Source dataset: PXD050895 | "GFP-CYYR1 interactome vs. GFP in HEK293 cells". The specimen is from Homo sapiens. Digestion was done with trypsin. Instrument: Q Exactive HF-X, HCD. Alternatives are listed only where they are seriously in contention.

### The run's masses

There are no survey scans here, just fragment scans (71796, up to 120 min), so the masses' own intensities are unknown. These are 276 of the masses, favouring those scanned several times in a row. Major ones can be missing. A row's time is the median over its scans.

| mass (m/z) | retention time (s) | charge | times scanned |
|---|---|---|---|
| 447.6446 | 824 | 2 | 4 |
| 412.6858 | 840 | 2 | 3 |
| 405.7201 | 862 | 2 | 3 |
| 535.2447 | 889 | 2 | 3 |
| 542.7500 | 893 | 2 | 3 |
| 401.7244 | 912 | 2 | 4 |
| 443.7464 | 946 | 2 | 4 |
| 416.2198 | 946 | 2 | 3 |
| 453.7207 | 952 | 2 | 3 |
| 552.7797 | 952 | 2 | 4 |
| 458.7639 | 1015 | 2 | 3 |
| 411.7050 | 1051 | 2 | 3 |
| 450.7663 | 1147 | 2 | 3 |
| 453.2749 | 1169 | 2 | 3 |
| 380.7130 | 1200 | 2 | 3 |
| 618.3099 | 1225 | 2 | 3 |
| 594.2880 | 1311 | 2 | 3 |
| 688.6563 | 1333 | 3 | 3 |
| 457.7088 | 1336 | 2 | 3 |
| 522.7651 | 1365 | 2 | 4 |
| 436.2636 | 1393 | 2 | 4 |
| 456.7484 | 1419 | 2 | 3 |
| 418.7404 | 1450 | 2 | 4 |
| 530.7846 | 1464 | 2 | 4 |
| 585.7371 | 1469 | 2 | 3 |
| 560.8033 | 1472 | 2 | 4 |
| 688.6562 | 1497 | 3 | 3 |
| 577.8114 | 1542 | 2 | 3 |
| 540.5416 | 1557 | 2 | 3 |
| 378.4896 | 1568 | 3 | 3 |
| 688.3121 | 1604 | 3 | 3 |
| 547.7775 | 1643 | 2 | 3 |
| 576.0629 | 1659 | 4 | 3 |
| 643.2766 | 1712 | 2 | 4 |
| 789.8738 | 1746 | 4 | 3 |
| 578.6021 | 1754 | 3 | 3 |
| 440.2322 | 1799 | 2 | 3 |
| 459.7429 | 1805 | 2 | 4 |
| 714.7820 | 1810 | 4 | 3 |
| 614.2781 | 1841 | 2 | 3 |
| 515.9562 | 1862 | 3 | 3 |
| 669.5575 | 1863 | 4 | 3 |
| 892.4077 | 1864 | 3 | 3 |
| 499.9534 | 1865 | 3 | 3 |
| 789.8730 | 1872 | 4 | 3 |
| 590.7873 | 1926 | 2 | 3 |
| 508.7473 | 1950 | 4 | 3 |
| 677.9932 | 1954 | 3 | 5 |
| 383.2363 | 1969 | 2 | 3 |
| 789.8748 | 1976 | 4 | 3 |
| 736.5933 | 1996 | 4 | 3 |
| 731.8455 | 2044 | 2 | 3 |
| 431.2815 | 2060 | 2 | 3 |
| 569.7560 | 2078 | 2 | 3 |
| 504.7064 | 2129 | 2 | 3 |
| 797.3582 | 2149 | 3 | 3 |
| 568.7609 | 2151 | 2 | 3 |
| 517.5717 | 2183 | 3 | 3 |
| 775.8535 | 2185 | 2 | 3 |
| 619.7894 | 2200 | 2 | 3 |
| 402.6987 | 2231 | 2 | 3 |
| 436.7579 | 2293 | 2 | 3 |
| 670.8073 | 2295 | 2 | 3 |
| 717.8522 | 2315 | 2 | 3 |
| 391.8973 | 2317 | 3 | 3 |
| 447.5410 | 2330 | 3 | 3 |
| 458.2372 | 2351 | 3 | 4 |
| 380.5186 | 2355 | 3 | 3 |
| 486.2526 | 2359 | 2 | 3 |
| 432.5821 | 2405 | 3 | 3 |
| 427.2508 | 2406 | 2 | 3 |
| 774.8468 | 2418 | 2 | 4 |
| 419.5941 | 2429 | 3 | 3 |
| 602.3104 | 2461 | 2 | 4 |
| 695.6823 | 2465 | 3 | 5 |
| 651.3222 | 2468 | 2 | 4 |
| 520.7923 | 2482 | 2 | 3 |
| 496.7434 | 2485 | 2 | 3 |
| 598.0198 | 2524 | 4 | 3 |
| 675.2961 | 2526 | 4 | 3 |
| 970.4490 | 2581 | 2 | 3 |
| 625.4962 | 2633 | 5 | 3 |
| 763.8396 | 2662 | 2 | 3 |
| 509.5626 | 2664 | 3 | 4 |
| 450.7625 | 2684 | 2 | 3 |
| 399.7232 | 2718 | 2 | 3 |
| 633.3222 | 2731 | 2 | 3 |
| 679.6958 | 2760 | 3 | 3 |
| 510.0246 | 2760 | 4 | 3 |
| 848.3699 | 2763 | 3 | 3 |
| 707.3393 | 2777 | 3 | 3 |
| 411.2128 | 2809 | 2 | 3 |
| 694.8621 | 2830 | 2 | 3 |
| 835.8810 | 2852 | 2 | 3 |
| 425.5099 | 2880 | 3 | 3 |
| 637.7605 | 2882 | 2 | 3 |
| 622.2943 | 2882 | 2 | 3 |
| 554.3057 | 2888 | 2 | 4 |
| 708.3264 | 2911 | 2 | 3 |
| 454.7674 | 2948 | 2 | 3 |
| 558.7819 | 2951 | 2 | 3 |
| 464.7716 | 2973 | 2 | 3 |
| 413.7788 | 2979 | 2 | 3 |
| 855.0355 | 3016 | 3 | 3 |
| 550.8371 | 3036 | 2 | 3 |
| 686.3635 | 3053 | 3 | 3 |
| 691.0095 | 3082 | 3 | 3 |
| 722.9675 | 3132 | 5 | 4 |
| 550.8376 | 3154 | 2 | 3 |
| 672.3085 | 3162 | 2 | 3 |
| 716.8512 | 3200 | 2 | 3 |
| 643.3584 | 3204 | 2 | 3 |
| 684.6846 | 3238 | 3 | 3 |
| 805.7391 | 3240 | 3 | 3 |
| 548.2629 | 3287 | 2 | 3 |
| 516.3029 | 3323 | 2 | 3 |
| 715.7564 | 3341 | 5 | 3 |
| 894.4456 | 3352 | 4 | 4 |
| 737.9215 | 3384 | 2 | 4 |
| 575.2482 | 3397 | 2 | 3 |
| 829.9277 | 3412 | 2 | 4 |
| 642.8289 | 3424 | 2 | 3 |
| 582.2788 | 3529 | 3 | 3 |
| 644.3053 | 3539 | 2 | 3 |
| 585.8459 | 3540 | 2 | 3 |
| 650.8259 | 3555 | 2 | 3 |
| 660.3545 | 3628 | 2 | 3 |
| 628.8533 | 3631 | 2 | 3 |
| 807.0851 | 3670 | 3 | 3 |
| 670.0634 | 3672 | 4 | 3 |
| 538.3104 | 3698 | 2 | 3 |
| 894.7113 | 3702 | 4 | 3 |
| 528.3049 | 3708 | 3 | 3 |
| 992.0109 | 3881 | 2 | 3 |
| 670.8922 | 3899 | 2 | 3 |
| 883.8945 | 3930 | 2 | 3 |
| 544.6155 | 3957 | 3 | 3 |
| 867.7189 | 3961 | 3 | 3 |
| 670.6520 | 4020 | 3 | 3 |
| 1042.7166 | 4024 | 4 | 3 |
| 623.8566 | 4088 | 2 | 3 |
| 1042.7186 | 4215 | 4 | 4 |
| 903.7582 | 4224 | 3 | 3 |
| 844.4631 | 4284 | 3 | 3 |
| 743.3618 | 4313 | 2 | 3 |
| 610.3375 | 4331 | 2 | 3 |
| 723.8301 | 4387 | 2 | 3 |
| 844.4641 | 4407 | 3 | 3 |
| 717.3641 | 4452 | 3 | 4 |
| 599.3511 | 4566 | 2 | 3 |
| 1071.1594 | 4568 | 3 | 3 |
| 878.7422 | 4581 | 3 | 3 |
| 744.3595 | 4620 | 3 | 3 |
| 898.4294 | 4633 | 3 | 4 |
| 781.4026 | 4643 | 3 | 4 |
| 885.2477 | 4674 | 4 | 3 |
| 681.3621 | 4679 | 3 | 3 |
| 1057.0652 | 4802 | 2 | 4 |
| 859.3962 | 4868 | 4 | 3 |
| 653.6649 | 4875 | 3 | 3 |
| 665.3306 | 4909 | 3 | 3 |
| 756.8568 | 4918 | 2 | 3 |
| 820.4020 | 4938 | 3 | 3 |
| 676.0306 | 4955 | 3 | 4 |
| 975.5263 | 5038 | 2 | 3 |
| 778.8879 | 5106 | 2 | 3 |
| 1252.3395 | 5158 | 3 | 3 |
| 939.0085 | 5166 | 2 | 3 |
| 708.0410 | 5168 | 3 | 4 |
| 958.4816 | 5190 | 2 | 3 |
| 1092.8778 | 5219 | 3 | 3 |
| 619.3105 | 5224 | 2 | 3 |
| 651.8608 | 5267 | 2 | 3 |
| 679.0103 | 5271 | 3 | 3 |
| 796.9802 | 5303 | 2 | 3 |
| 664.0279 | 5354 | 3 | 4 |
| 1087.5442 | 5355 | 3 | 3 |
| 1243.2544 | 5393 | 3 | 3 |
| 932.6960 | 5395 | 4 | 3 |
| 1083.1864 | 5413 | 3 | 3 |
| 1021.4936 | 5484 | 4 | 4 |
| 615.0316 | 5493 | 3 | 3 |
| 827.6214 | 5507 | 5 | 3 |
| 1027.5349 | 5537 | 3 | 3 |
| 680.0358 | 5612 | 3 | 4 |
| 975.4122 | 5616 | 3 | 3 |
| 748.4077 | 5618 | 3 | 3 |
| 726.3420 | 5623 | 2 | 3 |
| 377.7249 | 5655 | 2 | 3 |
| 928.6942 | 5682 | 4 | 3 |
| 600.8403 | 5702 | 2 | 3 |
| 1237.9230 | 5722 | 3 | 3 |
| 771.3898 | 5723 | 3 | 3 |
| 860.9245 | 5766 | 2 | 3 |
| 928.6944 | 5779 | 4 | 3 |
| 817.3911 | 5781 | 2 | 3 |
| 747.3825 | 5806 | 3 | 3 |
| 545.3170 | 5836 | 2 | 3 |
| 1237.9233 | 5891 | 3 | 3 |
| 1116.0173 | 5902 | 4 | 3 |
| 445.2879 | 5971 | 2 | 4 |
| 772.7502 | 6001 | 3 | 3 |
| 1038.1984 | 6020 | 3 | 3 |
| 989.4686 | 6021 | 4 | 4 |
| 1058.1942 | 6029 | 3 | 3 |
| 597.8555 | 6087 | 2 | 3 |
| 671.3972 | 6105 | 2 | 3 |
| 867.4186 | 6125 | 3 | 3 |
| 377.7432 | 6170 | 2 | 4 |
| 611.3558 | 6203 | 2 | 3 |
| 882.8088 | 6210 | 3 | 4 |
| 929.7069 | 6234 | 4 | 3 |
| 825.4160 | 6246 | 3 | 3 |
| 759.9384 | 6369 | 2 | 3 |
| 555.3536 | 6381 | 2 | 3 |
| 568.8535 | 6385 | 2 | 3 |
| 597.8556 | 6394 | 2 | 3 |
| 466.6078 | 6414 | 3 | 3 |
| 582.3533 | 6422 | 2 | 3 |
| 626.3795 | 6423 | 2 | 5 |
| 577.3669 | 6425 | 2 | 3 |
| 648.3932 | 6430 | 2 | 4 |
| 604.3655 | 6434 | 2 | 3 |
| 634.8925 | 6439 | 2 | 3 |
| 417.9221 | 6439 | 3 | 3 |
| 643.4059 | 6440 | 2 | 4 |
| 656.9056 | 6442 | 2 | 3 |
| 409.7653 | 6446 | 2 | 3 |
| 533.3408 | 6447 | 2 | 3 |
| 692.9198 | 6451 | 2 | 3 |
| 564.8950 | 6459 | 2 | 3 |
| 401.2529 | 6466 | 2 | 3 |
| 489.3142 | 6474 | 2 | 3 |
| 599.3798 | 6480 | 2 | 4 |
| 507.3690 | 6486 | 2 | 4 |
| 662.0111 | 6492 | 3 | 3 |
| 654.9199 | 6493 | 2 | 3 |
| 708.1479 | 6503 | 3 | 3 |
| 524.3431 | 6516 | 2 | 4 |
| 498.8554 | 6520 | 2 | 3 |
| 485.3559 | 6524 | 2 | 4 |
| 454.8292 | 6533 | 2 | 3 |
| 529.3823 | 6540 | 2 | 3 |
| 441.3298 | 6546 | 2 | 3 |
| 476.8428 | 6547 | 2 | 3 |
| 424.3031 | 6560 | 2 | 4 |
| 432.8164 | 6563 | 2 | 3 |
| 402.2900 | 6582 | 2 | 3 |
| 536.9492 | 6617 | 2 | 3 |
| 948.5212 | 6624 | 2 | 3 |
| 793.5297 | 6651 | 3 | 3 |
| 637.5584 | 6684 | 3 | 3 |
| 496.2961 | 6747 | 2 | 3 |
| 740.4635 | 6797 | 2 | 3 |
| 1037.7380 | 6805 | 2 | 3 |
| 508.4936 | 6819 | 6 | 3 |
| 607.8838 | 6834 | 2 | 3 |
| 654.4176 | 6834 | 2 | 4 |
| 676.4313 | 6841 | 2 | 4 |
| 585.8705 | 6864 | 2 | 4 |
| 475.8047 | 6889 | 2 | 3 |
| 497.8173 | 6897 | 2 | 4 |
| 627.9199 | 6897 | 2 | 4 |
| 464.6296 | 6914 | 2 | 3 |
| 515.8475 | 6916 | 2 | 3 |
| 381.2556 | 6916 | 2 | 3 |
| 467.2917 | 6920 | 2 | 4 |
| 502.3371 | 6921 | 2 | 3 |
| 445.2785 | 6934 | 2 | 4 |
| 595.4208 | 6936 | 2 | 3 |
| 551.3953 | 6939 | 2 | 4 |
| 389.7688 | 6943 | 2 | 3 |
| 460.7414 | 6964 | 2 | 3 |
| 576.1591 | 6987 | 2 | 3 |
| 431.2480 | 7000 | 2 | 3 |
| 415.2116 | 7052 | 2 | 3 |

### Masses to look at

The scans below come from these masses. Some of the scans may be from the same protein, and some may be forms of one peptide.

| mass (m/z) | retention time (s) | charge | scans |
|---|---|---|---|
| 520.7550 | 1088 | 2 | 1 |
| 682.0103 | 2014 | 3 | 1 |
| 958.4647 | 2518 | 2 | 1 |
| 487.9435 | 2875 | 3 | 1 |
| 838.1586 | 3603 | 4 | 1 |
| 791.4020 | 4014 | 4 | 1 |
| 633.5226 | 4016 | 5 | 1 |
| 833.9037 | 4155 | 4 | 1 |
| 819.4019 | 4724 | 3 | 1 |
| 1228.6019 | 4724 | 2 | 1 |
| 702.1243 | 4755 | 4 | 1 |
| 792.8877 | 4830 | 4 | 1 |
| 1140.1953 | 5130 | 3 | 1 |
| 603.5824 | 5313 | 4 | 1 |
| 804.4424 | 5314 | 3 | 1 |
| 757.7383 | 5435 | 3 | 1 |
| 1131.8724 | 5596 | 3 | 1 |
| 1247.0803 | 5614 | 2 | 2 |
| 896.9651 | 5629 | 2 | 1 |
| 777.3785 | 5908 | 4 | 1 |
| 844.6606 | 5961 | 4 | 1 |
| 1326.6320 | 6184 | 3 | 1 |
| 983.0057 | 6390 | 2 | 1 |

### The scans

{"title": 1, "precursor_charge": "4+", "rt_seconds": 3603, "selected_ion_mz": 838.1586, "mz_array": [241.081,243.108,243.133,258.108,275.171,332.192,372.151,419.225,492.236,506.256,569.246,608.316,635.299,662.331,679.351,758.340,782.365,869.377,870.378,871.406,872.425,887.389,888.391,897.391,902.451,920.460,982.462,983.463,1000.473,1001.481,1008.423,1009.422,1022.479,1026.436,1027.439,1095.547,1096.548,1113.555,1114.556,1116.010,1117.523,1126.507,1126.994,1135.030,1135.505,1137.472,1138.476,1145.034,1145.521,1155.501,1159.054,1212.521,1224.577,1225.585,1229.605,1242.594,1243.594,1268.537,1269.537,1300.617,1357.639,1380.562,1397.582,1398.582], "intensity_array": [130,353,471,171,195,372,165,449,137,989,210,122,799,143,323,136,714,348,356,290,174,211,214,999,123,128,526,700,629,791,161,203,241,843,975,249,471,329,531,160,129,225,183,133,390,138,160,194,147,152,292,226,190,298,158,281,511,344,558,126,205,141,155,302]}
First choice: QHTLQAPGSISSVCLELYESDGKNSAKEETK
Conf.: 60%
Lower-ranked matches: something unlisted (confidence 40%)
Protein: Heat shock 70 kDa protein 14 (HSPA14, Q0VDF9), if the peptide is right
Annotated peaks: [(1022.479, "y18²⁺"), (1159.054, "y21²⁺"), (608.316, "b5"), (679.351, "b6"), (920.460, "b9"), (662.331, "b6-NH3"), (902.451, "b9-H2O")]
Likely also present: EIETYHNLLEGGQEDFESSGAGK [z=3] - b2 243.133, y3 275.171, y4 332.192, y5 419.225, y6 506.256, y7 635.299, y8 782.365, b7 887.389, y9 897.391, b8 1000.473, y10 1026.436, b9 1113.555, b10 1242.594, y13 1268.537, y14 1397.582

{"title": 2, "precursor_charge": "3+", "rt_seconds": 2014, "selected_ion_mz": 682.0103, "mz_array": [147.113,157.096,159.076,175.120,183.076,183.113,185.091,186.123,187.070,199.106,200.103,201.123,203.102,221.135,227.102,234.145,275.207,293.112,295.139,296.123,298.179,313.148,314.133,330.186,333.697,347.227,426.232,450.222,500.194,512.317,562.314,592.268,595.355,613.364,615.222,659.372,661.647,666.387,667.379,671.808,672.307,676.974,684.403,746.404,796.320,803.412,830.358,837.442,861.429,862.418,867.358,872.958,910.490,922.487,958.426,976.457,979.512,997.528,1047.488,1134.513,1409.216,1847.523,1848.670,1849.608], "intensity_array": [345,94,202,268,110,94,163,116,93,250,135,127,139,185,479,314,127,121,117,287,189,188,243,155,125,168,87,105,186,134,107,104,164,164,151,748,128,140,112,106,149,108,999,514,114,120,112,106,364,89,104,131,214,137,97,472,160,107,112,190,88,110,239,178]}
First choice: KAALQTAPESADDSPSQLSK
Conf.: 99%
Protein: Forkhead box protein O3 (FOXO3, O43524)
Annotated peaks: [(147.113, "y1"), (234.145, "y2"), (347.227, "y3"), (562.314, "y5"), (659.372, "y6"), (330.186, "y6²⁺"), (746.404, "y7"), (861.429, "y8"), (976.457, "y9"), (1047.488, "y10"), (1134.513, "y11"), (512.317, "b5"), (613.364, "b6"), (684.403, "b7"), (910.490, "b9"), (997.528, "b10"), (671.808, "y13-H2O²⁺"), (672.307, "y13-NH3²⁺"), (183.113, "b2-NH3"), (595.355, "b6-H2O"), (298.179, "b6-H2O²⁺"), (666.387, "b7-H2O"), (667.379, "b7-NH3"), (333.697, "b7-H2O²⁺"), (979.512, "b10-H2O"), (157.096, "internal SP-CO"), (159.076, "internal SA"), (185.091, "internal SP"), (187.070, "internal AD"), (199.106, "internal PE-CO"), (201.123, "internal LS"), (227.102, "internal PE"), (295.139, "internal PSQ-H2O"), (296.123, "internal PES-H2O"), (313.148, "internal PSQ"), (314.133, "internal PES"), (426.232, "internal PSQL"), (500.194, "internal PESAD"), (615.222, "internal PESADD")]

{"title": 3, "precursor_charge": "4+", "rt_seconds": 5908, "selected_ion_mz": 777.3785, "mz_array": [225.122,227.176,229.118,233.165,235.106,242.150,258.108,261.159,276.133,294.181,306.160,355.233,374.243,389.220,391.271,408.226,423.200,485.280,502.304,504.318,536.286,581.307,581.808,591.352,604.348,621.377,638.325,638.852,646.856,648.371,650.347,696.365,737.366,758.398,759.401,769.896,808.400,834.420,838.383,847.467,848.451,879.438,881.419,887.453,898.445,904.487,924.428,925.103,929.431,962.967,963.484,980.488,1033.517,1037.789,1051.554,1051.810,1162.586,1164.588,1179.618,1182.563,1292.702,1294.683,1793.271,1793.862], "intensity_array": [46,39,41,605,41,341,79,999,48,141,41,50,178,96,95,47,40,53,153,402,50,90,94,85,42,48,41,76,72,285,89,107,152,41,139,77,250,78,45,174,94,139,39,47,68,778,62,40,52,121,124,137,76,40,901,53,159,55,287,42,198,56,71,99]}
First choice: DIKEKLCYVALDFEQEMATAASSSSLEK
Conf.: 90%
Protein: Actin, cytoplasmic 2 (ACTG1, P63261) (or a close relative)
Annotated peaks: [(737.366, "y7"), (808.400, "y8"), (879.438, "y9"), (980.488, "y10"), (1182.563, "y12"), (229.118, "b2"), (638.852, "b11²⁺"), (696.365, "b12²⁺"), (769.896, "b13²⁺"), (834.420, "b14²⁺"), (898.445, "b15²⁺"), (962.967, "b16²⁺"), (1033.517, "y11-H2O")]

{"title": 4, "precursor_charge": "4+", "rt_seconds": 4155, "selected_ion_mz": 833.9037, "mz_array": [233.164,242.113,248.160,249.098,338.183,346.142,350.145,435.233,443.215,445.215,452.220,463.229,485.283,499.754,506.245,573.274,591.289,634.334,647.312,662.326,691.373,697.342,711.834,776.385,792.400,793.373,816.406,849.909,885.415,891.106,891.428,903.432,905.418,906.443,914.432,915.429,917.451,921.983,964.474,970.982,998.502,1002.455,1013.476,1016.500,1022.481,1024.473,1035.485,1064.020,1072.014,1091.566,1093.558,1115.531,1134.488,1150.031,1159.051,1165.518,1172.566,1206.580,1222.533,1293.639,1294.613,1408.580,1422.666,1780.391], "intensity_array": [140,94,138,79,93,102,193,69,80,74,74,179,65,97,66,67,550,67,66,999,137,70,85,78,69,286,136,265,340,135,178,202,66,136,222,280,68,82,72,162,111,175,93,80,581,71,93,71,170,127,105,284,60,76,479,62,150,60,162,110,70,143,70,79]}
First choice: [Gln->pyro-Glu]-QHTLQAPGSISSVCLELYESDGKNSAKEETK
Conf.: 99%
Protein: Heat shock 70 kDa protein 14 (HSPA14, Q0VDF9)
Annotated peaks: [(248.160, "y2"), (506.245, "y4"), (634.334, "y5"), (792.400, "y7"), (906.443, "y8"), (1091.566, "y10"), (1206.580, "y11"), (1293.639, "y12"), (647.312, "y12²⁺"), (1422.666, "y13"), (711.834, "y13²⁺"), (793.373, "y14²⁺"), (849.909, "y15²⁺"), (914.432, "y16²⁺"), (970.982, "y17²⁺"), (1022.481, "y18²⁺"), (1072.014, "y19²⁺"), (1115.531, "y20²⁺"), (1159.051, "y21²⁺"), (891.106, "y25³⁺"), (249.098, "b2"), (350.145, "b3"), (463.229, "b4"), (591.289, "b5"), (662.326, "b6"), (816.406, "b8"), (903.432, "b9"), (452.220, "b9²⁺"), (1016.500, "b10"), (1064.020, "b20²⁺"), (1150.031, "b22²⁺"), (905.418, "y16-H2O²⁺"), (1013.476, "y18-H2O²⁺"), (445.215, "b4-H2O"), (573.274, "b5-H2O"), (885.415, "b9-H2O"), (443.215, "b9-H2O²⁺"), (998.502, "b10-H2O"), (499.754, "b10-H2O²⁺"), (1172.566, "b12-H2O"), (435.233, "a4"), (242.113, "internal PGS"), (346.142, "internal CLE")]

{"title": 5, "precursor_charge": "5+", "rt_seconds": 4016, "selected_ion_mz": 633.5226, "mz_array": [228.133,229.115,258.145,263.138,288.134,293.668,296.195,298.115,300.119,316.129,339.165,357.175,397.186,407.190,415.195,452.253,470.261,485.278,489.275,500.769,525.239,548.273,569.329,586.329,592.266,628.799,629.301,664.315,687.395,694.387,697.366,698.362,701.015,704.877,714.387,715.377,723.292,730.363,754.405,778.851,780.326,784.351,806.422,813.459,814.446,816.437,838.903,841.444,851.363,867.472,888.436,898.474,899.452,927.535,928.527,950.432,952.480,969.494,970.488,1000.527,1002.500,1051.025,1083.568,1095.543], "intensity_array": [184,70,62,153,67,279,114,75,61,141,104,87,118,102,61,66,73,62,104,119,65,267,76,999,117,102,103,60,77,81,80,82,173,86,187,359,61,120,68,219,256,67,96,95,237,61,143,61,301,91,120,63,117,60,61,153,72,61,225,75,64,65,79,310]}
First choice: MKETAHSVLGSDANDVVITVPFDFGEKQK at M+1
Conf.: 60%
Lower-ranked matches: something unlisted (confidence 40%)
Protein: Heat shock 70 kDa protein 14 (HSPA14, Q0VDF9), if the peptide is right
Annotated peaks: [(1095.543, "y9"), (548.273, "y9²⁺"), (704.877, "y12²⁺"), (754.405, "y13²⁺"), (628.799, "b12²⁺"), (664.315, "b13²⁺"), (778.851, "b15²⁺"), (258.145, "y2-NH3"), (1002.500, "y18-H2O²⁺"), (629.301, "b12²⁺ iso1")]

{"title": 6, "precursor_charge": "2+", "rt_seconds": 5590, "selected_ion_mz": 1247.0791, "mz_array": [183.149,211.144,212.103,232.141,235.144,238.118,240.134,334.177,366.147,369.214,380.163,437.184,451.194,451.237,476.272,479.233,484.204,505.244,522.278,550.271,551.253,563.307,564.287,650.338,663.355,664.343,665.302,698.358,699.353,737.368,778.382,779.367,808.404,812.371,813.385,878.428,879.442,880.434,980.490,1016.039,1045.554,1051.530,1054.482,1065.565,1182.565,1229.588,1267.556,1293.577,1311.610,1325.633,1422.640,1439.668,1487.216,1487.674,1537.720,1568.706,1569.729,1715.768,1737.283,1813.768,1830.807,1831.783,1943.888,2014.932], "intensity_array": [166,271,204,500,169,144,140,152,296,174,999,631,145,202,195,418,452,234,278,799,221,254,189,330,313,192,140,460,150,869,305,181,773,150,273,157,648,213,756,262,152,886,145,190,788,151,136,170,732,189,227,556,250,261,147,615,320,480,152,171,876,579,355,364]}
Against scan 3, the neutral mass is about 613.34 Da lighter. The peaks in common include that scan's y7, y8, y9 and y10.
First choice: LCYVALDFEQEMATAASSSSLEK
Conf.: 99%
Protein: Actin, cytoplasmic 2 (ACTG1, P63261) (or a close relative)
Annotated peaks: [(476.272, "y4"), (563.307, "y5"), (650.338, "y6"), (737.368, "y7"), (808.404, "y8"), (879.442, "y9"), (980.490, "y10"), (1051.530, "y11"), (1439.668, "y14"), (1568.706, "y15"), (1715.768, "y16"), (1830.807, "y17"), (1943.888, "y18"), (2014.932, "y19"), (380.163, "b3"), (479.233, "b4"), (550.271, "b5"), (663.355, "b6"), (778.382, "b7"), (1054.482, "b9"), (1422.640, "y14-NH3"), (1813.768, "y17-NH3"), (1293.577, "b11-H2O"), (451.237, "a4"), (522.278, "a5"), (334.177, "internal YVA"), (366.147, "internal CYV"), (437.184, "internal CYVA")]

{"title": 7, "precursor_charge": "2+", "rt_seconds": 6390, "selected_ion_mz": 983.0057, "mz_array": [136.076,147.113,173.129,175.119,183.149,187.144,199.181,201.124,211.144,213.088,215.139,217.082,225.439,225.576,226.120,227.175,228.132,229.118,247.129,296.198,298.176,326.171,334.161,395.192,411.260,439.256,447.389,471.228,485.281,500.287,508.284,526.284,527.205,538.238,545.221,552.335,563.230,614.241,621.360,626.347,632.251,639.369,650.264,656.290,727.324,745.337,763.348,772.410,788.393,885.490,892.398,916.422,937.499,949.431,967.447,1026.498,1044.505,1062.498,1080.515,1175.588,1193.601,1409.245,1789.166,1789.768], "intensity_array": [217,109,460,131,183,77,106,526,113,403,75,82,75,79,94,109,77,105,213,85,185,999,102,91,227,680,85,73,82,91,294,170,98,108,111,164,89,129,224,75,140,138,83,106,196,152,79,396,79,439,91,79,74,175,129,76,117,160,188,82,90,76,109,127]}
First choice: SSTDTASIFGIIPDIISLD
Conf.: 90%
Protein: E3 SUMO-protein ligase PIAS1 (PIAS1, O75925)
Annotated peaks: [(247.129, "y2"), (334.161, "y3"), (772.410, "y7"), (885.490, "y8"), (563.230, "b6"), (650.264, "b7"), (763.348, "b8"), (967.447, "b10"), (1080.515, "b11"), (1193.601, "b12"), (229.118, "y2-H2O"), (545.221, "b6-H2O"), (632.251, "b7-H2O"), (745.337, "b8-H2O"), (892.398, "b9-H2O"), (949.431, "b10-H2O"), (1062.498, "b11-H2O"), (1175.588, "b12-H2O"), (326.171, "internal IPD"), (439.256, "internal IIPD"), (526.284, "internal PDIIS"), (639.369, "internal PDIISL")]

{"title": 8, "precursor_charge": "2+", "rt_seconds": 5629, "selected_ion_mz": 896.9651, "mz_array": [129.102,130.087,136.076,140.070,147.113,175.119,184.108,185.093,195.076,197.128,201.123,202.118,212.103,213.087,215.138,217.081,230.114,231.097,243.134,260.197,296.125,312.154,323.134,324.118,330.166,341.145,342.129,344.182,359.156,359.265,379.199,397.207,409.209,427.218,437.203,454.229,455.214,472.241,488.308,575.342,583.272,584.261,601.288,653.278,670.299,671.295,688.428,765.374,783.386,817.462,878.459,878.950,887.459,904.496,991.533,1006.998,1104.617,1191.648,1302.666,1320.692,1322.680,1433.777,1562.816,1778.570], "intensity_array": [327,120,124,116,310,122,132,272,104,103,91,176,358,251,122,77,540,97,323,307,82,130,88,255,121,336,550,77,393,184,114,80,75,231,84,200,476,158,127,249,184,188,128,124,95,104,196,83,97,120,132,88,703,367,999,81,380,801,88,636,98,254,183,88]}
First choice: unknown

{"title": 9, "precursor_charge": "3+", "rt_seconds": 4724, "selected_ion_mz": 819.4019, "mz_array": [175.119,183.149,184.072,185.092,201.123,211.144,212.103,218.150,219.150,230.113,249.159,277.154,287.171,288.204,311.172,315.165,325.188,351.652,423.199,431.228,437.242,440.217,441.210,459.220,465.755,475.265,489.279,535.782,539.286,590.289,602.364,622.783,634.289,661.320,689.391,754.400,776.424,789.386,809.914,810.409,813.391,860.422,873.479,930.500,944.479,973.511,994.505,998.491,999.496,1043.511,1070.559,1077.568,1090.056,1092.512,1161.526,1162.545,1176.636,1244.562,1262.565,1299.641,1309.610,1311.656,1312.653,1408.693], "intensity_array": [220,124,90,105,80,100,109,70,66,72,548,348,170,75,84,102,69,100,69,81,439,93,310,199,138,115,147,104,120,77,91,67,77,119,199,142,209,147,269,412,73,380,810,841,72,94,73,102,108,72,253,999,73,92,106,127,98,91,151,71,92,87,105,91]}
First choice: GSGLGSPTSSFNSTVFGPSSLNSLR
Conf.: 90%
Protein: Forkhead box protein O3 (FOXO3, O43524)
Annotated peaks: [(175.119, "y1"), (288.204, "y2"), (489.279, "y4"), (602.364, "y5"), (689.391, "y6"), (776.424, "y7"), (873.479, "y8"), (437.242, "y8²⁺"), (930.500, "y9"), (465.755, "y9²⁺"), (1077.568, "y10"), (539.286, "y10²⁺"), (1176.636, "y11"), (999.496, "y19²⁺"), (315.165, "b4"), (459.220, "b6"), (1092.512, "b12"), (184.072, "b3-H2O"), (441.210, "b6-H2O"), (1161.526, "b13-H2O"), (1262.565, "b14-H2O"), (287.171, "a4"), (431.228, "a6"), (813.391, "parent-H2O³⁺"), (185.092, "internal SP"), (201.123, "internal TV")]

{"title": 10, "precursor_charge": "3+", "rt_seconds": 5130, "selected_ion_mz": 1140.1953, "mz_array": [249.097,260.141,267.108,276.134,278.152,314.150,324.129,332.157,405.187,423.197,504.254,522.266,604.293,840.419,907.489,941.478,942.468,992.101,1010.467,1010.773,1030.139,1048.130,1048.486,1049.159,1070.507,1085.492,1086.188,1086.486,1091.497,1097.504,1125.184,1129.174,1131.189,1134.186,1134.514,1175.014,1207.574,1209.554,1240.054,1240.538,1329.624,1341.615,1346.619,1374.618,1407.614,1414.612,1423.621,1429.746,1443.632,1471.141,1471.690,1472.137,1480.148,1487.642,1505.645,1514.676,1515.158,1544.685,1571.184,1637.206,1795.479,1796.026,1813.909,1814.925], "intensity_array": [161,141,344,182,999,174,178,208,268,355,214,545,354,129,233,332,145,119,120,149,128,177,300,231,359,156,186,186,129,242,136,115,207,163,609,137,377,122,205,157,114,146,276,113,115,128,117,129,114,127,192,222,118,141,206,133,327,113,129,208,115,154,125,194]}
First choice: FRCPEALFQPSFLGM[Oxidation]ES[Dehydrated]CGIHETTFNSIMK
Conf.: 10%
Lower-ranked matches: FRCPEALFQPS[Dehydrated]FLGM[Oxidation]ESCGIHETTFNSIMK (confidence 10%); FRCPEALFQPSFLGM[Oxidation]E[Dehydrated]SCGIHETTFNSIMK (confidence 10%); FRCPE[Dehydrated]ALFQPSFLGM[Oxidation]ESCGIHETTFNSIMK (confidence 10%); something unlisted (confidence 60%)
The fragments leave the site open.
Protein: Actin, cytoplasmic 2 (ACTG1, P63261) (or a close relative), if the peptide is right
Annotated peaks under the best match: [(278.152, "y2"), (840.419, "y7"), (941.478, "y8"), (1070.507, "y9"), (1207.574, "y10"), (604.293, "y10²⁺"), (1175.014, "b21²⁺"), (1471.141, "b26²⁺"), (1514.676, "b27²⁺"), (260.141, "y2-H2O"), (1097.504, "b20-H2O²⁺"), (1505.645, "b27-H2O²⁺"), (1134.186, "parent-H2O³⁺"), (1134.514, "parent-NH3³⁺"), (314.150, "internal PSF-H2O"), (332.157, "internal PSF")]

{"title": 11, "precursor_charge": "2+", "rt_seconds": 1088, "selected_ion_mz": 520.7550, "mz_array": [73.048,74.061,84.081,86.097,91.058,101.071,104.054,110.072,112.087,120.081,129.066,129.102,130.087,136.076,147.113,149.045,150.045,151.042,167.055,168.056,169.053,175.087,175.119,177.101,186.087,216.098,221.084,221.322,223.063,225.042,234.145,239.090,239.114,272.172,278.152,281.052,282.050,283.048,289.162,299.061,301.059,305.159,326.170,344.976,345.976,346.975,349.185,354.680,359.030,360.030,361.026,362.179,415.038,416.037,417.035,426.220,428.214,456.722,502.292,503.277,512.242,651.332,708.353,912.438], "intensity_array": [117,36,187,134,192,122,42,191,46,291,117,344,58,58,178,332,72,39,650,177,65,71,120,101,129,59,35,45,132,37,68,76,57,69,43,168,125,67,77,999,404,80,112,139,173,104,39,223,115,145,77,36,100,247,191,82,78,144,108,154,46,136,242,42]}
First choice: GAGFGPQHNR
Conf.: 99%
Protein: OCIA domain-containing protein 2 (OCIAD2, Q56VL3)
Annotated peaks: [(175.119, "y1"), (289.162, "y2"), (426.220, "y3"), (651.332, "y5"), (326.170, "y5²⁺"), (708.353, "y6"), (354.680, "y6²⁺"), (428.214, "y7²⁺"), (912.438, "y8"), (456.722, "y8²⁺"), (129.066, "b2"), (186.087, "b3"), (101.071, "a2"), (512.242, "parent-NH3²⁺"), (110.072, "immonium H"), (112.087, "immonium R-NH3"), (120.081, "immonium F")]

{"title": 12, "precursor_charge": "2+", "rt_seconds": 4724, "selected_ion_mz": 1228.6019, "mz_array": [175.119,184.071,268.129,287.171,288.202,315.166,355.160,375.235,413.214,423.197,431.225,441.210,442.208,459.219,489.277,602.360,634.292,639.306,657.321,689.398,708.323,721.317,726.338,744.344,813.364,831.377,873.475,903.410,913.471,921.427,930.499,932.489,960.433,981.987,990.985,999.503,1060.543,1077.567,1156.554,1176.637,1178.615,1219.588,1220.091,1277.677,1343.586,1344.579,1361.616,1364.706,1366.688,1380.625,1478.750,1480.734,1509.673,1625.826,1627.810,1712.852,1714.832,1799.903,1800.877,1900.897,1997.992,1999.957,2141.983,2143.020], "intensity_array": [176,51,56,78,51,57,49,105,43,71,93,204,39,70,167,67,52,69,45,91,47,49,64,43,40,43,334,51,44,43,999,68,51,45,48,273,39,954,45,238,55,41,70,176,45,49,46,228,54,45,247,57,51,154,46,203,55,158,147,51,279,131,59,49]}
The same neutral mass as scan 9, in a different charge state and at about the same time. Recurring here: that scan's y4, y5, y6, y8, y9, y10, y11 and y19²⁺.
First choice: GSGLGSPTSSFNSTVFGPSSLNSLR
Conf.: 99%
Protein: Forkhead box protein O3 (FOXO3, O43524)
Annotated peaks: [(175.119, "y1"), (288.202, "y2"), (375.235, "y3"), (489.277, "y4"), (602.360, "y5"), (689.398, "y6"), (873.475, "y8"), (930.499, "y9"), (1077.567, "y10"), (1176.637, "y11"), (1277.677, "y12"), (1364.706, "y13"), (1478.750, "y14"), (1625.826, "y15"), (1712.852, "y16"), (1799.903, "y17"), (1997.992, "y19"), (999.503, "y19²⁺"), (315.166, "b4"), (459.219, "b6"), (657.321, "b8"), (744.344, "b9"), (831.377, "b10"), (913.471, "y9-NH3"), (1060.543, "y10-NH3"), (990.985, "y19-NH3²⁺"), (184.071, "b3-H2O"), (441.210, "b6-H2O"), (639.306, "b8-H2O"), (726.338, "b9-H2O"), (813.364, "b10-H2O"), (960.433, "b11-H2O"), (1361.616, "b15-H2O"), (1509.673, "b16-NH3"), (287.171, "a4"), (431.225, "a6"), (1219.588, "parent-H2O²⁺"), (1220.091, "parent-NH3²⁺")]

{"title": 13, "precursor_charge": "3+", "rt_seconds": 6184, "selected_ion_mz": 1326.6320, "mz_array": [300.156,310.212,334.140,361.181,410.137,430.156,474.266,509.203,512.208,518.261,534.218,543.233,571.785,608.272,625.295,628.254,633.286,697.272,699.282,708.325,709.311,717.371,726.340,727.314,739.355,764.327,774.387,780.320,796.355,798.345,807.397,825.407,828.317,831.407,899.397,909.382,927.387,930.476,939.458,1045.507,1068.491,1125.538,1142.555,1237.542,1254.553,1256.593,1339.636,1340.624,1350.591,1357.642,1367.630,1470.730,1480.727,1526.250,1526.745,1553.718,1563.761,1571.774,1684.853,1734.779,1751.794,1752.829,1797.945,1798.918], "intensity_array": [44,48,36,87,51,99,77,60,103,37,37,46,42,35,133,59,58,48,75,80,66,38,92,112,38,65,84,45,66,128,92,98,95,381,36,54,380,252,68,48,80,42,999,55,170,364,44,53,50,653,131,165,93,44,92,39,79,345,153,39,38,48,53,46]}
First choice: VMYDFAAEPGNNELTVNEGEIITITNPDVGGGWLEGR
Conf.: 99%
Protein: Sorting nexin-9 (SNX9, Q9Y5X1)
Annotated peaks: [(361.181, "y3"), (474.266, "y4"), (717.371, "y6"), (774.387, "y7"), (831.407, "y8"), (930.476, "y9"), (1045.507, "y10"), (1142.555, "y11"), (571.785, "y11²⁺"), (1256.593, "y12"), (1357.642, "y13"), (1470.730, "y14"), (1571.774, "y15"), (1684.853, "y16"), (1797.945, "y17"), (1526.250, "y29²⁺"), (509.203, "b4"), (727.314, "b6"), (798.345, "b7"), (927.387, "b8"), (1751.794, "b16"), (1125.538, "y11-NH3"), (1339.636, "y13-H2O"), (1340.624, "y13-NH3"), (909.382, "b8-H2O"), (899.397, "a8"), (300.156, "internal GEI"), (334.140, "internal DFA"), (410.137, "internal MYD"), (430.156, "internal NEGE"), (512.208, "internal PGNNE"), (625.295, "internal PGNNEL"), (1526.745, "y29²⁺ iso1")]

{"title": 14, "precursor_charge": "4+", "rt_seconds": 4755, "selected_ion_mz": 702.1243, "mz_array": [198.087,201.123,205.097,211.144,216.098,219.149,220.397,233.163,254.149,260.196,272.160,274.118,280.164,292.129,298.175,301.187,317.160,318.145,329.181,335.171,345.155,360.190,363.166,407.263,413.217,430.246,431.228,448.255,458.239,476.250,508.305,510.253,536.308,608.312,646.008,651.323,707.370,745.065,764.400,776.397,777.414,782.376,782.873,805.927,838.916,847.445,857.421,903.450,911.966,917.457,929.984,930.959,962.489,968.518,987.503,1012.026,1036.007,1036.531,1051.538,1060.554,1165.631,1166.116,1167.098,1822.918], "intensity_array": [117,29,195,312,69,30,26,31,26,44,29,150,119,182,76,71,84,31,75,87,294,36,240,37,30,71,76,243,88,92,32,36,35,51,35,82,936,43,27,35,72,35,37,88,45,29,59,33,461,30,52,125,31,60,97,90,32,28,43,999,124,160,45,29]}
First choice: FGSAIPIPSLPDKQVTGRFEEEFIK
Conf.: 99%
Protein: Sorting nexin-9 (SNX9, Q9Y5X1)
Annotated peaks: [(260.196, "y2"), (407.263, "y3"), (536.308, "y4"), (805.927, "y13²⁺"), (1822.918, "y15"), (911.966, "y15²⁺"), (608.312, "y15³⁺"), (968.518, "y16²⁺"), (646.008, "y16³⁺"), (1012.026, "y17²⁺"), (1060.554, "y18²⁺"), (707.370, "y18³⁺"), (745.065, "y19³⁺"), (1165.631, "y20²⁺"), (777.414, "y20³⁺"), (205.097, "b2"), (292.129, "b3"), (363.166, "b4"), (476.250, "b5"), (903.450, "y15-NH3²⁺"), (1051.538, "y18-H2O²⁺"), (274.118, "b3-H2O"), (345.155, "b4-H2O"), (458.239, "b5-H2O"), (335.171, "a4"), (448.255, "a5"), (198.087, "internal GSA-H2O"), (201.123, "internal SL"), (211.144, "internal IP"), (216.098, "internal GSA"), (254.149, "internal SAI-H2O"), (272.160, "internal SAI"), (280.164, "internal IPS-H2O"), (298.175, "internal IPS"), (329.181, "internal QVT"), (510.253, "internal PSLPD")]

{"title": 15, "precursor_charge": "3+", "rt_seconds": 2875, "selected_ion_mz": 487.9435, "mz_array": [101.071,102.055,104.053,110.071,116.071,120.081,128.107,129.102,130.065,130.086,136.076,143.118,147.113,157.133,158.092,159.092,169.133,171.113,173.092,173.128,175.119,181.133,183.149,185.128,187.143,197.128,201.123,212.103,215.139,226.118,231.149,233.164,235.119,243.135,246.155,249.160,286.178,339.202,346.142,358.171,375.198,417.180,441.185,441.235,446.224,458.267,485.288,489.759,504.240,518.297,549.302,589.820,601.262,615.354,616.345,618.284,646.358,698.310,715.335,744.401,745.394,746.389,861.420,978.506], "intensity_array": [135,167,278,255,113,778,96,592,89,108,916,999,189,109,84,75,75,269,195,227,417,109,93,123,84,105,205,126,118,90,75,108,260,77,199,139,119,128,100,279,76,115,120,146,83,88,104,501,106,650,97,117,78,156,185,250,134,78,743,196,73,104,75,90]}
First choice: GILSLPHQASPVSR
Conf.: 99%
Protein: E3 SUMO-protein ligase PIAS1 (PIAS1, O75925)
Annotated peaks: [(175.119, "y1"), (458.267, "y4"), (616.345, "y6"), (744.401, "y7"), (441.235, "y8²⁺"), (978.506, "y9"), (489.759, "y9²⁺"), (589.820, "y11²⁺"), (646.358, "y12²⁺"), (171.113, "b2"), (158.092, "y1-NH3"), (143.118, "a2"), (101.071, "immonium Q"), (110.071, "immonium H")]
Likely also present: KIEFPMPNEEAR [z=3] - y2 246.155, y3 375.198, y4 504.240, b4 518.297, b5 615.354, y5 618.284, y6 715.335, b6 746.389

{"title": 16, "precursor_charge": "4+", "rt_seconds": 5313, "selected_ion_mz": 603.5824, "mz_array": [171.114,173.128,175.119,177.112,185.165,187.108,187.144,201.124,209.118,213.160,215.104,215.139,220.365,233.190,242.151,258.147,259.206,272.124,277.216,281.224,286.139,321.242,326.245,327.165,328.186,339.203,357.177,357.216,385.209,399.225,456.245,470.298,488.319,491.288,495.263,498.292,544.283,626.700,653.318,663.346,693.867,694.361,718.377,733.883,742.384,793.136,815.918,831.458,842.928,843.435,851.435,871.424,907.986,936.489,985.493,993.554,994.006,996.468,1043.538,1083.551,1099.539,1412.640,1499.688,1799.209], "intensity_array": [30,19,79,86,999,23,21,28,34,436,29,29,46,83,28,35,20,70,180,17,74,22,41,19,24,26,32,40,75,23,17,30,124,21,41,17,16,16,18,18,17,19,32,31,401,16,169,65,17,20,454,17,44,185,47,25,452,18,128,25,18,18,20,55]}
First choice: LVIVDGIAFPFRHDLDDLSLR
Conf.: 99%
Protein: DNA repair protein RAD51 homolog 3 (RAD51C, O43502)
Annotated peaks: [(175.119, "y1"), (488.319, "y4"), (718.377, "y6"), (831.458, "y7"), (1083.551, "y9"), (693.867, "y11²⁺"), (742.384, "y12²⁺"), (495.263, "y12³⁺"), (815.918, "y13²⁺"), (544.283, "y13³⁺"), (851.435, "y14²⁺"), (907.986, "y15²⁺"), (936.489, "y16²⁺"), (994.006, "y17²⁺"), (1043.538, "y18²⁺"), (213.160, "b2"), (326.245, "b3"), (733.883, "y12-NH3²⁺"), (842.928, "y14-NH3²⁺"), (985.493, "y17-NH3²⁺"), (185.165, "a2"), (171.114, "internal GI"), (173.128, "internal LS-CO"), (187.108, "internal VD-CO"), (201.124, "internal LS"), (215.104, "internal VD"), (242.151, "internal GIA"), (272.124, "internal VDG"), (286.139, "internal DGI"), (328.186, "internal IVD"), (357.177, "internal DGIA"), (385.209, "internal IVDG"), (653.318, "internal PFRHD"), (843.435, "y14-NH3²⁺ iso1")]

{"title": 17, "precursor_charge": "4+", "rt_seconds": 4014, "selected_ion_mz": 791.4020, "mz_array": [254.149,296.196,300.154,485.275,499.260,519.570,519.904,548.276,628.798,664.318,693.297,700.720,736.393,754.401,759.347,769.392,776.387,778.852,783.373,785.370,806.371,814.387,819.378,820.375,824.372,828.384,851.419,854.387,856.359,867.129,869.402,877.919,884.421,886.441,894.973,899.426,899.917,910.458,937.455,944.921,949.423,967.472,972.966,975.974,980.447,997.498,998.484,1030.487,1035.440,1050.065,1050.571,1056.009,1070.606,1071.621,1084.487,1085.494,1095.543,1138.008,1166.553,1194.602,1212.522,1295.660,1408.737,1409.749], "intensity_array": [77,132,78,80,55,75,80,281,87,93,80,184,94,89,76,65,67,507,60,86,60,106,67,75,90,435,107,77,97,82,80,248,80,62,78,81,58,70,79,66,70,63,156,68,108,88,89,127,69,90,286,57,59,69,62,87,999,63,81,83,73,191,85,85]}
First choice: MKETAHSVLGSDANDVVITVPFDFGEKQK
Conf.: 99%
Protein: Heat shock 70 kDa protein 14 (HSPA14, Q0VDF9)
Annotated peaks: [(736.393, "y6"), (851.419, "y7"), (998.484, "y8"), (1095.543, "y9"), (548.276, "y9²⁺"), (1194.602, "y10"), (1295.660, "y11"), (1408.737, "y12"), (754.401, "y13²⁺"), (785.370, "b7"), (884.421, "b8"), (997.498, "b9"), (499.260, "b9²⁺"), (628.798, "b12²⁺"), (664.318, "b13²⁺"), (778.852, "b15²⁺"), (519.570, "b15³⁺"), (828.384, "b16²⁺"), (877.919, "b17²⁺"), (819.378, "b16-H2O²⁺"), (869.402, "b17-NH3²⁺"), (975.974, "b19-H2O²⁺"), (519.904, "b15³⁺ iso1"), (1409.749, "y12 iso1")]

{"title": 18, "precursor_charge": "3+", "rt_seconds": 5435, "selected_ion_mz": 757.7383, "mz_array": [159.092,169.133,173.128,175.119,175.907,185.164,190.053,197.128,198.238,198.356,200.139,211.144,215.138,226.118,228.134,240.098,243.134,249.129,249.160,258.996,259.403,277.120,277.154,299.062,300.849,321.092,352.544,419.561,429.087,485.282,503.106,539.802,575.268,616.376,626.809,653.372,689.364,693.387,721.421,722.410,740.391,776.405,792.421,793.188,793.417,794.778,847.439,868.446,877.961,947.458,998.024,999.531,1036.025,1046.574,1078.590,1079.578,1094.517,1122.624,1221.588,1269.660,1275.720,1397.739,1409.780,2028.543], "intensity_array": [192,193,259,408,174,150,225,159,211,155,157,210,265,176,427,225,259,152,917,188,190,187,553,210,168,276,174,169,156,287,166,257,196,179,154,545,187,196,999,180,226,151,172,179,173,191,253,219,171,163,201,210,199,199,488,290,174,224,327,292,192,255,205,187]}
First choice: LYLEQQVQFYETIAEKLR
Conf.: 90%
Protein: Sorting nexin-9 (SNX9, Q9Y5X1)
Annotated peaks: [(175.119, "y1"), (616.376, "y5"), (1122.624, "y9"), (1269.660, "y10"), (1397.739, "y11"), (998.024, "y16²⁺"), (1079.578, "y17²⁺"), (277.154, "b2"), (200.139, "y3-NH3²⁺"), (740.391, "y12-NH3²⁺"), (868.446, "y14-NH3²⁺"), (249.160, "a2")]

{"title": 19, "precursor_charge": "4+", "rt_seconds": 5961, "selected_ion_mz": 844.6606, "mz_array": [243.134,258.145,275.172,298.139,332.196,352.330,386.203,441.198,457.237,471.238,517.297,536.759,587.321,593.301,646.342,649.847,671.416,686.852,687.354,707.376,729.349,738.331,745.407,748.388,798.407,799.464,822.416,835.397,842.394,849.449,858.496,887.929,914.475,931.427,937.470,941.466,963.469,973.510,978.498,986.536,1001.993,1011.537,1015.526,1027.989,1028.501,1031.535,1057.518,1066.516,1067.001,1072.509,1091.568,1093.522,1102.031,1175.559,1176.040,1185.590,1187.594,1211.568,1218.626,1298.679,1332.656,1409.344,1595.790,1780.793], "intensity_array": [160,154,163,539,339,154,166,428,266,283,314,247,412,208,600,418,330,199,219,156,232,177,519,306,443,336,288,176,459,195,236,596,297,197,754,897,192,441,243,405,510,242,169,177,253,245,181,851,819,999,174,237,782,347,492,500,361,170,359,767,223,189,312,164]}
First choice: AERDELAGVMIFSTMEPEAPDLDLVEIEQK
Conf.: 90%
Protein: Sorting nexin-9 (SNX9, Q9Y5X1)
Annotated peaks: [(275.172, "y2"), (517.297, "y4"), (646.342, "y5"), (745.407, "y6"), (858.496, "y7"), (973.510, "y8"), (1298.679, "y11"), (649.847, "y11²⁺"), (1595.790, "y14"), (798.407, "y14²⁺"), (842.394, "b8"), (941.466, "b9"), (471.238, "b9²⁺"), (1072.509, "b10"), (536.759, "b10²⁺"), (1185.590, "b11"), (593.301, "b11²⁺"), (1332.656, "b12"), (1780.793, "b16"), (258.145, "y2-NH3"), (386.203, "y3-H2O"), (298.139, "internal PEA"), (441.198, "internal PDLD")]

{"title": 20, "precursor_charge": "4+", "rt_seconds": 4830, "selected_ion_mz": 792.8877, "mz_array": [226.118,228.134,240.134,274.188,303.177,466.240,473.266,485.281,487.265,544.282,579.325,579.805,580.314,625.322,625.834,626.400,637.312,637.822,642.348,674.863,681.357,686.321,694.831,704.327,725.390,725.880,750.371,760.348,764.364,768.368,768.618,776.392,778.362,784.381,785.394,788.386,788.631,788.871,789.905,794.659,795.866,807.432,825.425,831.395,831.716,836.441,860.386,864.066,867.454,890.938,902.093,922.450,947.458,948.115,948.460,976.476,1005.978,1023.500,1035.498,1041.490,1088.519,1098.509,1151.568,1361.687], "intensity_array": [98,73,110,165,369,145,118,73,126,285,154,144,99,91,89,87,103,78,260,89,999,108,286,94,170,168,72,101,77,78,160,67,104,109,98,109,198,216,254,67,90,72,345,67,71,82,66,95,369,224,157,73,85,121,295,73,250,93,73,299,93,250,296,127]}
First choice: VGATHIVTGHNADDMAETVLMNFLRGDAGR
Conf.: 99%
Protein: Cytoplasmic tRNA 2-thiolation protein 1 (CTU1, Q7Z7A3)
Annotated peaks: [(303.177, "y3"), (625.322, "y11²⁺"), (674.863, "y12²⁺"), (725.390, "y13²⁺"), (789.905, "y14²⁺"), (825.425, "y15²⁺"), (890.938, "y16²⁺"), (948.460, "y17²⁺"), (1005.978, "y18²⁺"), (1041.490, "y19²⁺"), (1098.509, "y20²⁺"), (778.362, "y21³⁺"), (864.066, "y24³⁺"), (947.458, "y26³⁺"), (228.134, "b3"), (466.240, "b5"), (579.325, "b6"), (487.265, "b10²⁺"), (544.282, "b11²⁺"), (579.805, "b12²⁺"), (637.312, "b13²⁺"), (694.831, "b14²⁺"), (760.348, "b15²⁺"), (795.866, "b16²⁺"), (860.386, "b17²⁺"), (686.321, "b14-NH3²⁺"), (788.386, "parent-H2O⁴⁺"), (788.631, "parent-NH3⁴⁺")]

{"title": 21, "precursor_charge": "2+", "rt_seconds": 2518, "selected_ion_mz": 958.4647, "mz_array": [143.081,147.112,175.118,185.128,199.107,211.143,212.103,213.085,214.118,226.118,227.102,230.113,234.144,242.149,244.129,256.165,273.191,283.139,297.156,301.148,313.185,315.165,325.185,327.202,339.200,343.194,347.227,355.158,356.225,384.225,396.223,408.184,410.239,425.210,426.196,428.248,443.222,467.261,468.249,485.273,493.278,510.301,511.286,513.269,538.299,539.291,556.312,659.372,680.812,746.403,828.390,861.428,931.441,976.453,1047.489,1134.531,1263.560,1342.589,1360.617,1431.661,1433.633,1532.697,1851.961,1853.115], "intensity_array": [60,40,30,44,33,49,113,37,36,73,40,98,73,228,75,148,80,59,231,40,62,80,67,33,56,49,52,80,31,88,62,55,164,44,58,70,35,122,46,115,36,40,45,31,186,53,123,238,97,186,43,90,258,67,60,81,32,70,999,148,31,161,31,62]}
Compared with scan 2, this peptide measures about 128.09 Da lighter. The peaks in common include scan 2's y2, y3, y6, y7, y8, y9, y10 and y11. Moved by the same mass: scan 2's b5 to 384.225 (b4 here), b6 to 485.273 (b5 here), b7 to 556.312 (b6 here).
First choice: AALQTAPESADDSPSQLSK
Conf.: 99%
Protein: Forkhead box protein O3 (FOXO3, O43524)
Annotated peaks: [(147.112, "y1"), (234.144, "y2"), (347.227, "y3"), (659.372, "y6"), (746.403, "y7"), (861.428, "y8"), (976.453, "y9"), (1047.489, "y10"), (1134.531, "y11"), (1263.560, "y12"), (1360.617, "y13"), (680.812, "y13²⁺"), (1431.661, "y14"), (1532.697, "y15"), (143.081, "b2"), (256.165, "b3"), (384.225, "b4"), (485.273, "b5"), (556.312, "b6"), (1342.589, "y13-H2O"), (467.261, "b5-H2O"), (468.249, "b5-NH3"), (538.299, "b6-H2O"), (356.225, "a4"), (185.128, "internal AL"), (199.107, "internal PE-CO"), (212.103, "internal QT-H2O"), (227.102, "internal PE"), (230.113, "internal QT"), (242.149, "internal LQ"), (283.139, "internal QTA-H2O"), (301.148, "internal QTA"), (313.185, "internal ALQ"), (325.185, "internal LQT-H2O"), (343.194, "internal LQT"), (513.269, "internal PSQLS")]

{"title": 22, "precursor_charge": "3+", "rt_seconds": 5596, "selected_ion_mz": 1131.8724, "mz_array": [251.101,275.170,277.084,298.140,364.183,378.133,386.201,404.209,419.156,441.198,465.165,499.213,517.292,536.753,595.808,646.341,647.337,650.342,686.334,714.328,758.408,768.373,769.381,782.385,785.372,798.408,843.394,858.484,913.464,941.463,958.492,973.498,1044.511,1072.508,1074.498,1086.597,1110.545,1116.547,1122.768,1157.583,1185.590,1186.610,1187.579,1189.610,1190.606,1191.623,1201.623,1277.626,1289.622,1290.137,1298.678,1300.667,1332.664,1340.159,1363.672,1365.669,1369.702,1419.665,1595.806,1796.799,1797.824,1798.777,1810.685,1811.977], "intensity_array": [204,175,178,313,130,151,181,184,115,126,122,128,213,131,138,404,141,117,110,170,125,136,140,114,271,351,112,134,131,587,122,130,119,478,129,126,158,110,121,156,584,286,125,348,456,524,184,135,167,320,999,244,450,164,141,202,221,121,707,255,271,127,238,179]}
First choice: AERDELAGVMIFSTM[Oxidation]EPEAPDLDLVEIEQK at M+2
Conf.: 90%
Protein: Sorting nexin-9 (SNX9, Q9Y5X1)
Annotated peaks: [(275.170, "y2"), (404.209, "y3"), (517.292, "y4"), (646.341, "y5"), (858.484, "y7"), (973.498, "y8"), (1086.597, "y9"), (1201.623, "y10"), (1298.678, "y11"), (1369.702, "y12"), (1595.806, "y14"), (798.408, "y14²⁺"), (714.328, "b6"), (785.372, "b7"), (941.463, "b9"), (1072.508, "b10"), (536.753, "b10²⁺"), (1185.590, "b11"), (1332.664, "b12"), (1419.665, "b13"), (1796.799, "b16"), (386.201, "y3-H2O"), (913.464, "a9"), (1044.511, "a10"), (1157.583, "a11"), (277.084, "internal M[Oxidation]E"), (298.140, "internal PEA"), (378.133, "internal TM[Oxidation]E"), (441.198, "internal PDLD"), (465.165, "internal STM[Oxidation]E")]

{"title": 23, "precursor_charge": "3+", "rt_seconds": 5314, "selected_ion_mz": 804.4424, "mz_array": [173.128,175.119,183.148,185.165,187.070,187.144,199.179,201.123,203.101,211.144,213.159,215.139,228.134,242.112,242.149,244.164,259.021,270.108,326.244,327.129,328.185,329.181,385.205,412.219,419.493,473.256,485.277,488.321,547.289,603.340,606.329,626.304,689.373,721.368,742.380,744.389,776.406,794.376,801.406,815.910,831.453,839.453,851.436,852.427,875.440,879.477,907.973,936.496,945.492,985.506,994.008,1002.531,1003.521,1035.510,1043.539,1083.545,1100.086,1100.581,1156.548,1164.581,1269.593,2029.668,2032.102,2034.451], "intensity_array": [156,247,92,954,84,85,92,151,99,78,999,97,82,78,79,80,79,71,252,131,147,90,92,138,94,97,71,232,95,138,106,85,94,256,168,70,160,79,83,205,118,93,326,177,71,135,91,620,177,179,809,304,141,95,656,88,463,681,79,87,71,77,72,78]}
The same neutral mass as scan 16, in a different charge state and at about the same time. The peaks in common include that scan's y9, y12²⁺, y13²⁺, y14²⁺, y15²⁺, y16²⁺, y17²⁺ and y18²⁺.
First choice: LVIVDGIAFPFRHDLDDLSLR
Conf.: 99%
Protein: DNA repair protein RAD51 homolog 3 (RAD51C, O43502)
Annotated peaks: [(175.119, "y1"), (488.321, "y4"), (603.340, "y5"), (831.453, "y7"), (1083.545, "y9"), (742.380, "y12²⁺"), (815.910, "y13²⁺"), (851.436, "y14²⁺"), (907.973, "y15²⁺"), (936.496, "y16²⁺"), (994.008, "y17²⁺"), (1043.539, "y18²⁺"), (1100.086, "y19²⁺"), (213.159, "b2"), (326.244, "b3"), (985.506, "y17-NH3²⁺"), (185.165, "a2"), (173.128, "internal LS-CO"), (201.123, "internal LS"), (242.149, "internal GIA"), (328.185, "internal IVD"), (385.205, "internal IVDG"), (1100.581, "y19²⁺ iso1")]

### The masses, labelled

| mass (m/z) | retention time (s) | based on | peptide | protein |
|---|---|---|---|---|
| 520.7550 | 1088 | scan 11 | GAGFGPQHNR | OCIAD2 |
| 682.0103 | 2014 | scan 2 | KAALQTAPESADDSPSQLSK | FOXO3 |
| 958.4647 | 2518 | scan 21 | AALQTAPESADDSPSQLSK | FOXO3 |
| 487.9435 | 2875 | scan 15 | GILSLPHQASPVSR | PIAS1 |
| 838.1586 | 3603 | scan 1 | QHTLQAPGSISSVCLELYESDGKNSAKEETK (uncertain) | HSPA14, if the peptide is right |
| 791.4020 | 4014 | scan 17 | MKETAHSVLGSDANDVVITVPFDFGEKQK | HSPA14 |
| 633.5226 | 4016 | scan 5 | MKETAHSVLGSDANDVVITVPFDFGEKQK at M+1 (uncertain) | HSPA14, if the peptide is right |
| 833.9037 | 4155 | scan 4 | [Gln->pyro-Glu]-QHTLQAPGSISSVCLELYESDGKNSAKEETK | HSPA14 |
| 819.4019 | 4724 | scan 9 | GSGLGSPTSSFNSTVFGPSSLNSLR | FOXO3 |
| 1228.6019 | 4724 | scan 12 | GSGLGSPTSSFNSTVFGPSSLNSLR | FOXO3 |
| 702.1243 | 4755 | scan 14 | FGSAIPIPSLPDKQVTGRFEEEFIK | SNX9 |
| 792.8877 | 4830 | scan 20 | VGATHIVTGHNADDMAETVLMNFLRGDAGR | CTU1 |
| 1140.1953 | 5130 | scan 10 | FRCPEALFQPSFLGM[Oxidation]ES[Dehydrated]CGIHETTFNSIMK (only a guess) | ACTG1 (or a close relative), if the peptide is right |
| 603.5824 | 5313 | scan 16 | LVIVDGIAFPFRHDLDDLSLR | RAD51C |
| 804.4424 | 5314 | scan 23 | LVIVDGIAFPFRHDLDDLSLR | RAD51C |
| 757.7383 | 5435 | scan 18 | LYLEQQVQFYETIAEKLR | SNX9 |
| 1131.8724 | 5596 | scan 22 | AERDELAGVMIFSTM[Oxidation]EPEAPDLDLVEIEQK at M+2 | SNX9 |
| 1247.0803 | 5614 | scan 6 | LCYVALDFEQEMATAASSSSLEK | ACTG1 (or a close relative) |
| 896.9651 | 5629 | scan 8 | unknown | - |
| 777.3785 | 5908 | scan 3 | DIKEKLCYVALDFEQEMATAASSSSLEK | ACTG1 (or a close relative) |
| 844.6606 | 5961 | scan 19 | AERDELAGVMIFSTMEPEAPDLDLVEIEQK | SNX9 |
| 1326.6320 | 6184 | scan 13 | VMYDFAAEPGNNELTVNEGEIITITNPDVGGGWLEGR | SNX9 |
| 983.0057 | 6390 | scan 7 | SSTDTASIFGIIPDIISLD | PIAS1 |

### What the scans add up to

- Scans 2, 9, 12 and 21: 3 peptides of Forkhead box protein O3 (FOXO3, O43524). These scans cover residues 271-290 and 420-444 of its 673 residues.
- Scans 3 and 6: 2 peptides of Actin, cytoplasmic 2 (ACTG1, P63261). These scans cover residues 211-238 of its 375 residues. Each could also come from a close relative. Scan 10 may belong here too.
- Scans 4 and 17: 2 peptides of Heat shock 70 kDa protein 14 (HSPA14, Q0VDF9). These scans cover residues 124-152 and 427-457 of its 509 residues. Scans 1 and 5 may belong here too.
- Scans 7 and 15: 2 peptides of E3 SUMO-protein ligase PIAS1 (PIAS1, O75925). These scans cover residues 494-507 and 633-651 of its 651 residues.
- Scans 13, 14, 18, 19 and 22: 4 peptides of Sorting nexin-9 (SNX9, Q9Y5X1). These scans cover residues 7-43, 301-325, 369-398 and 569-586 of its 595 residues.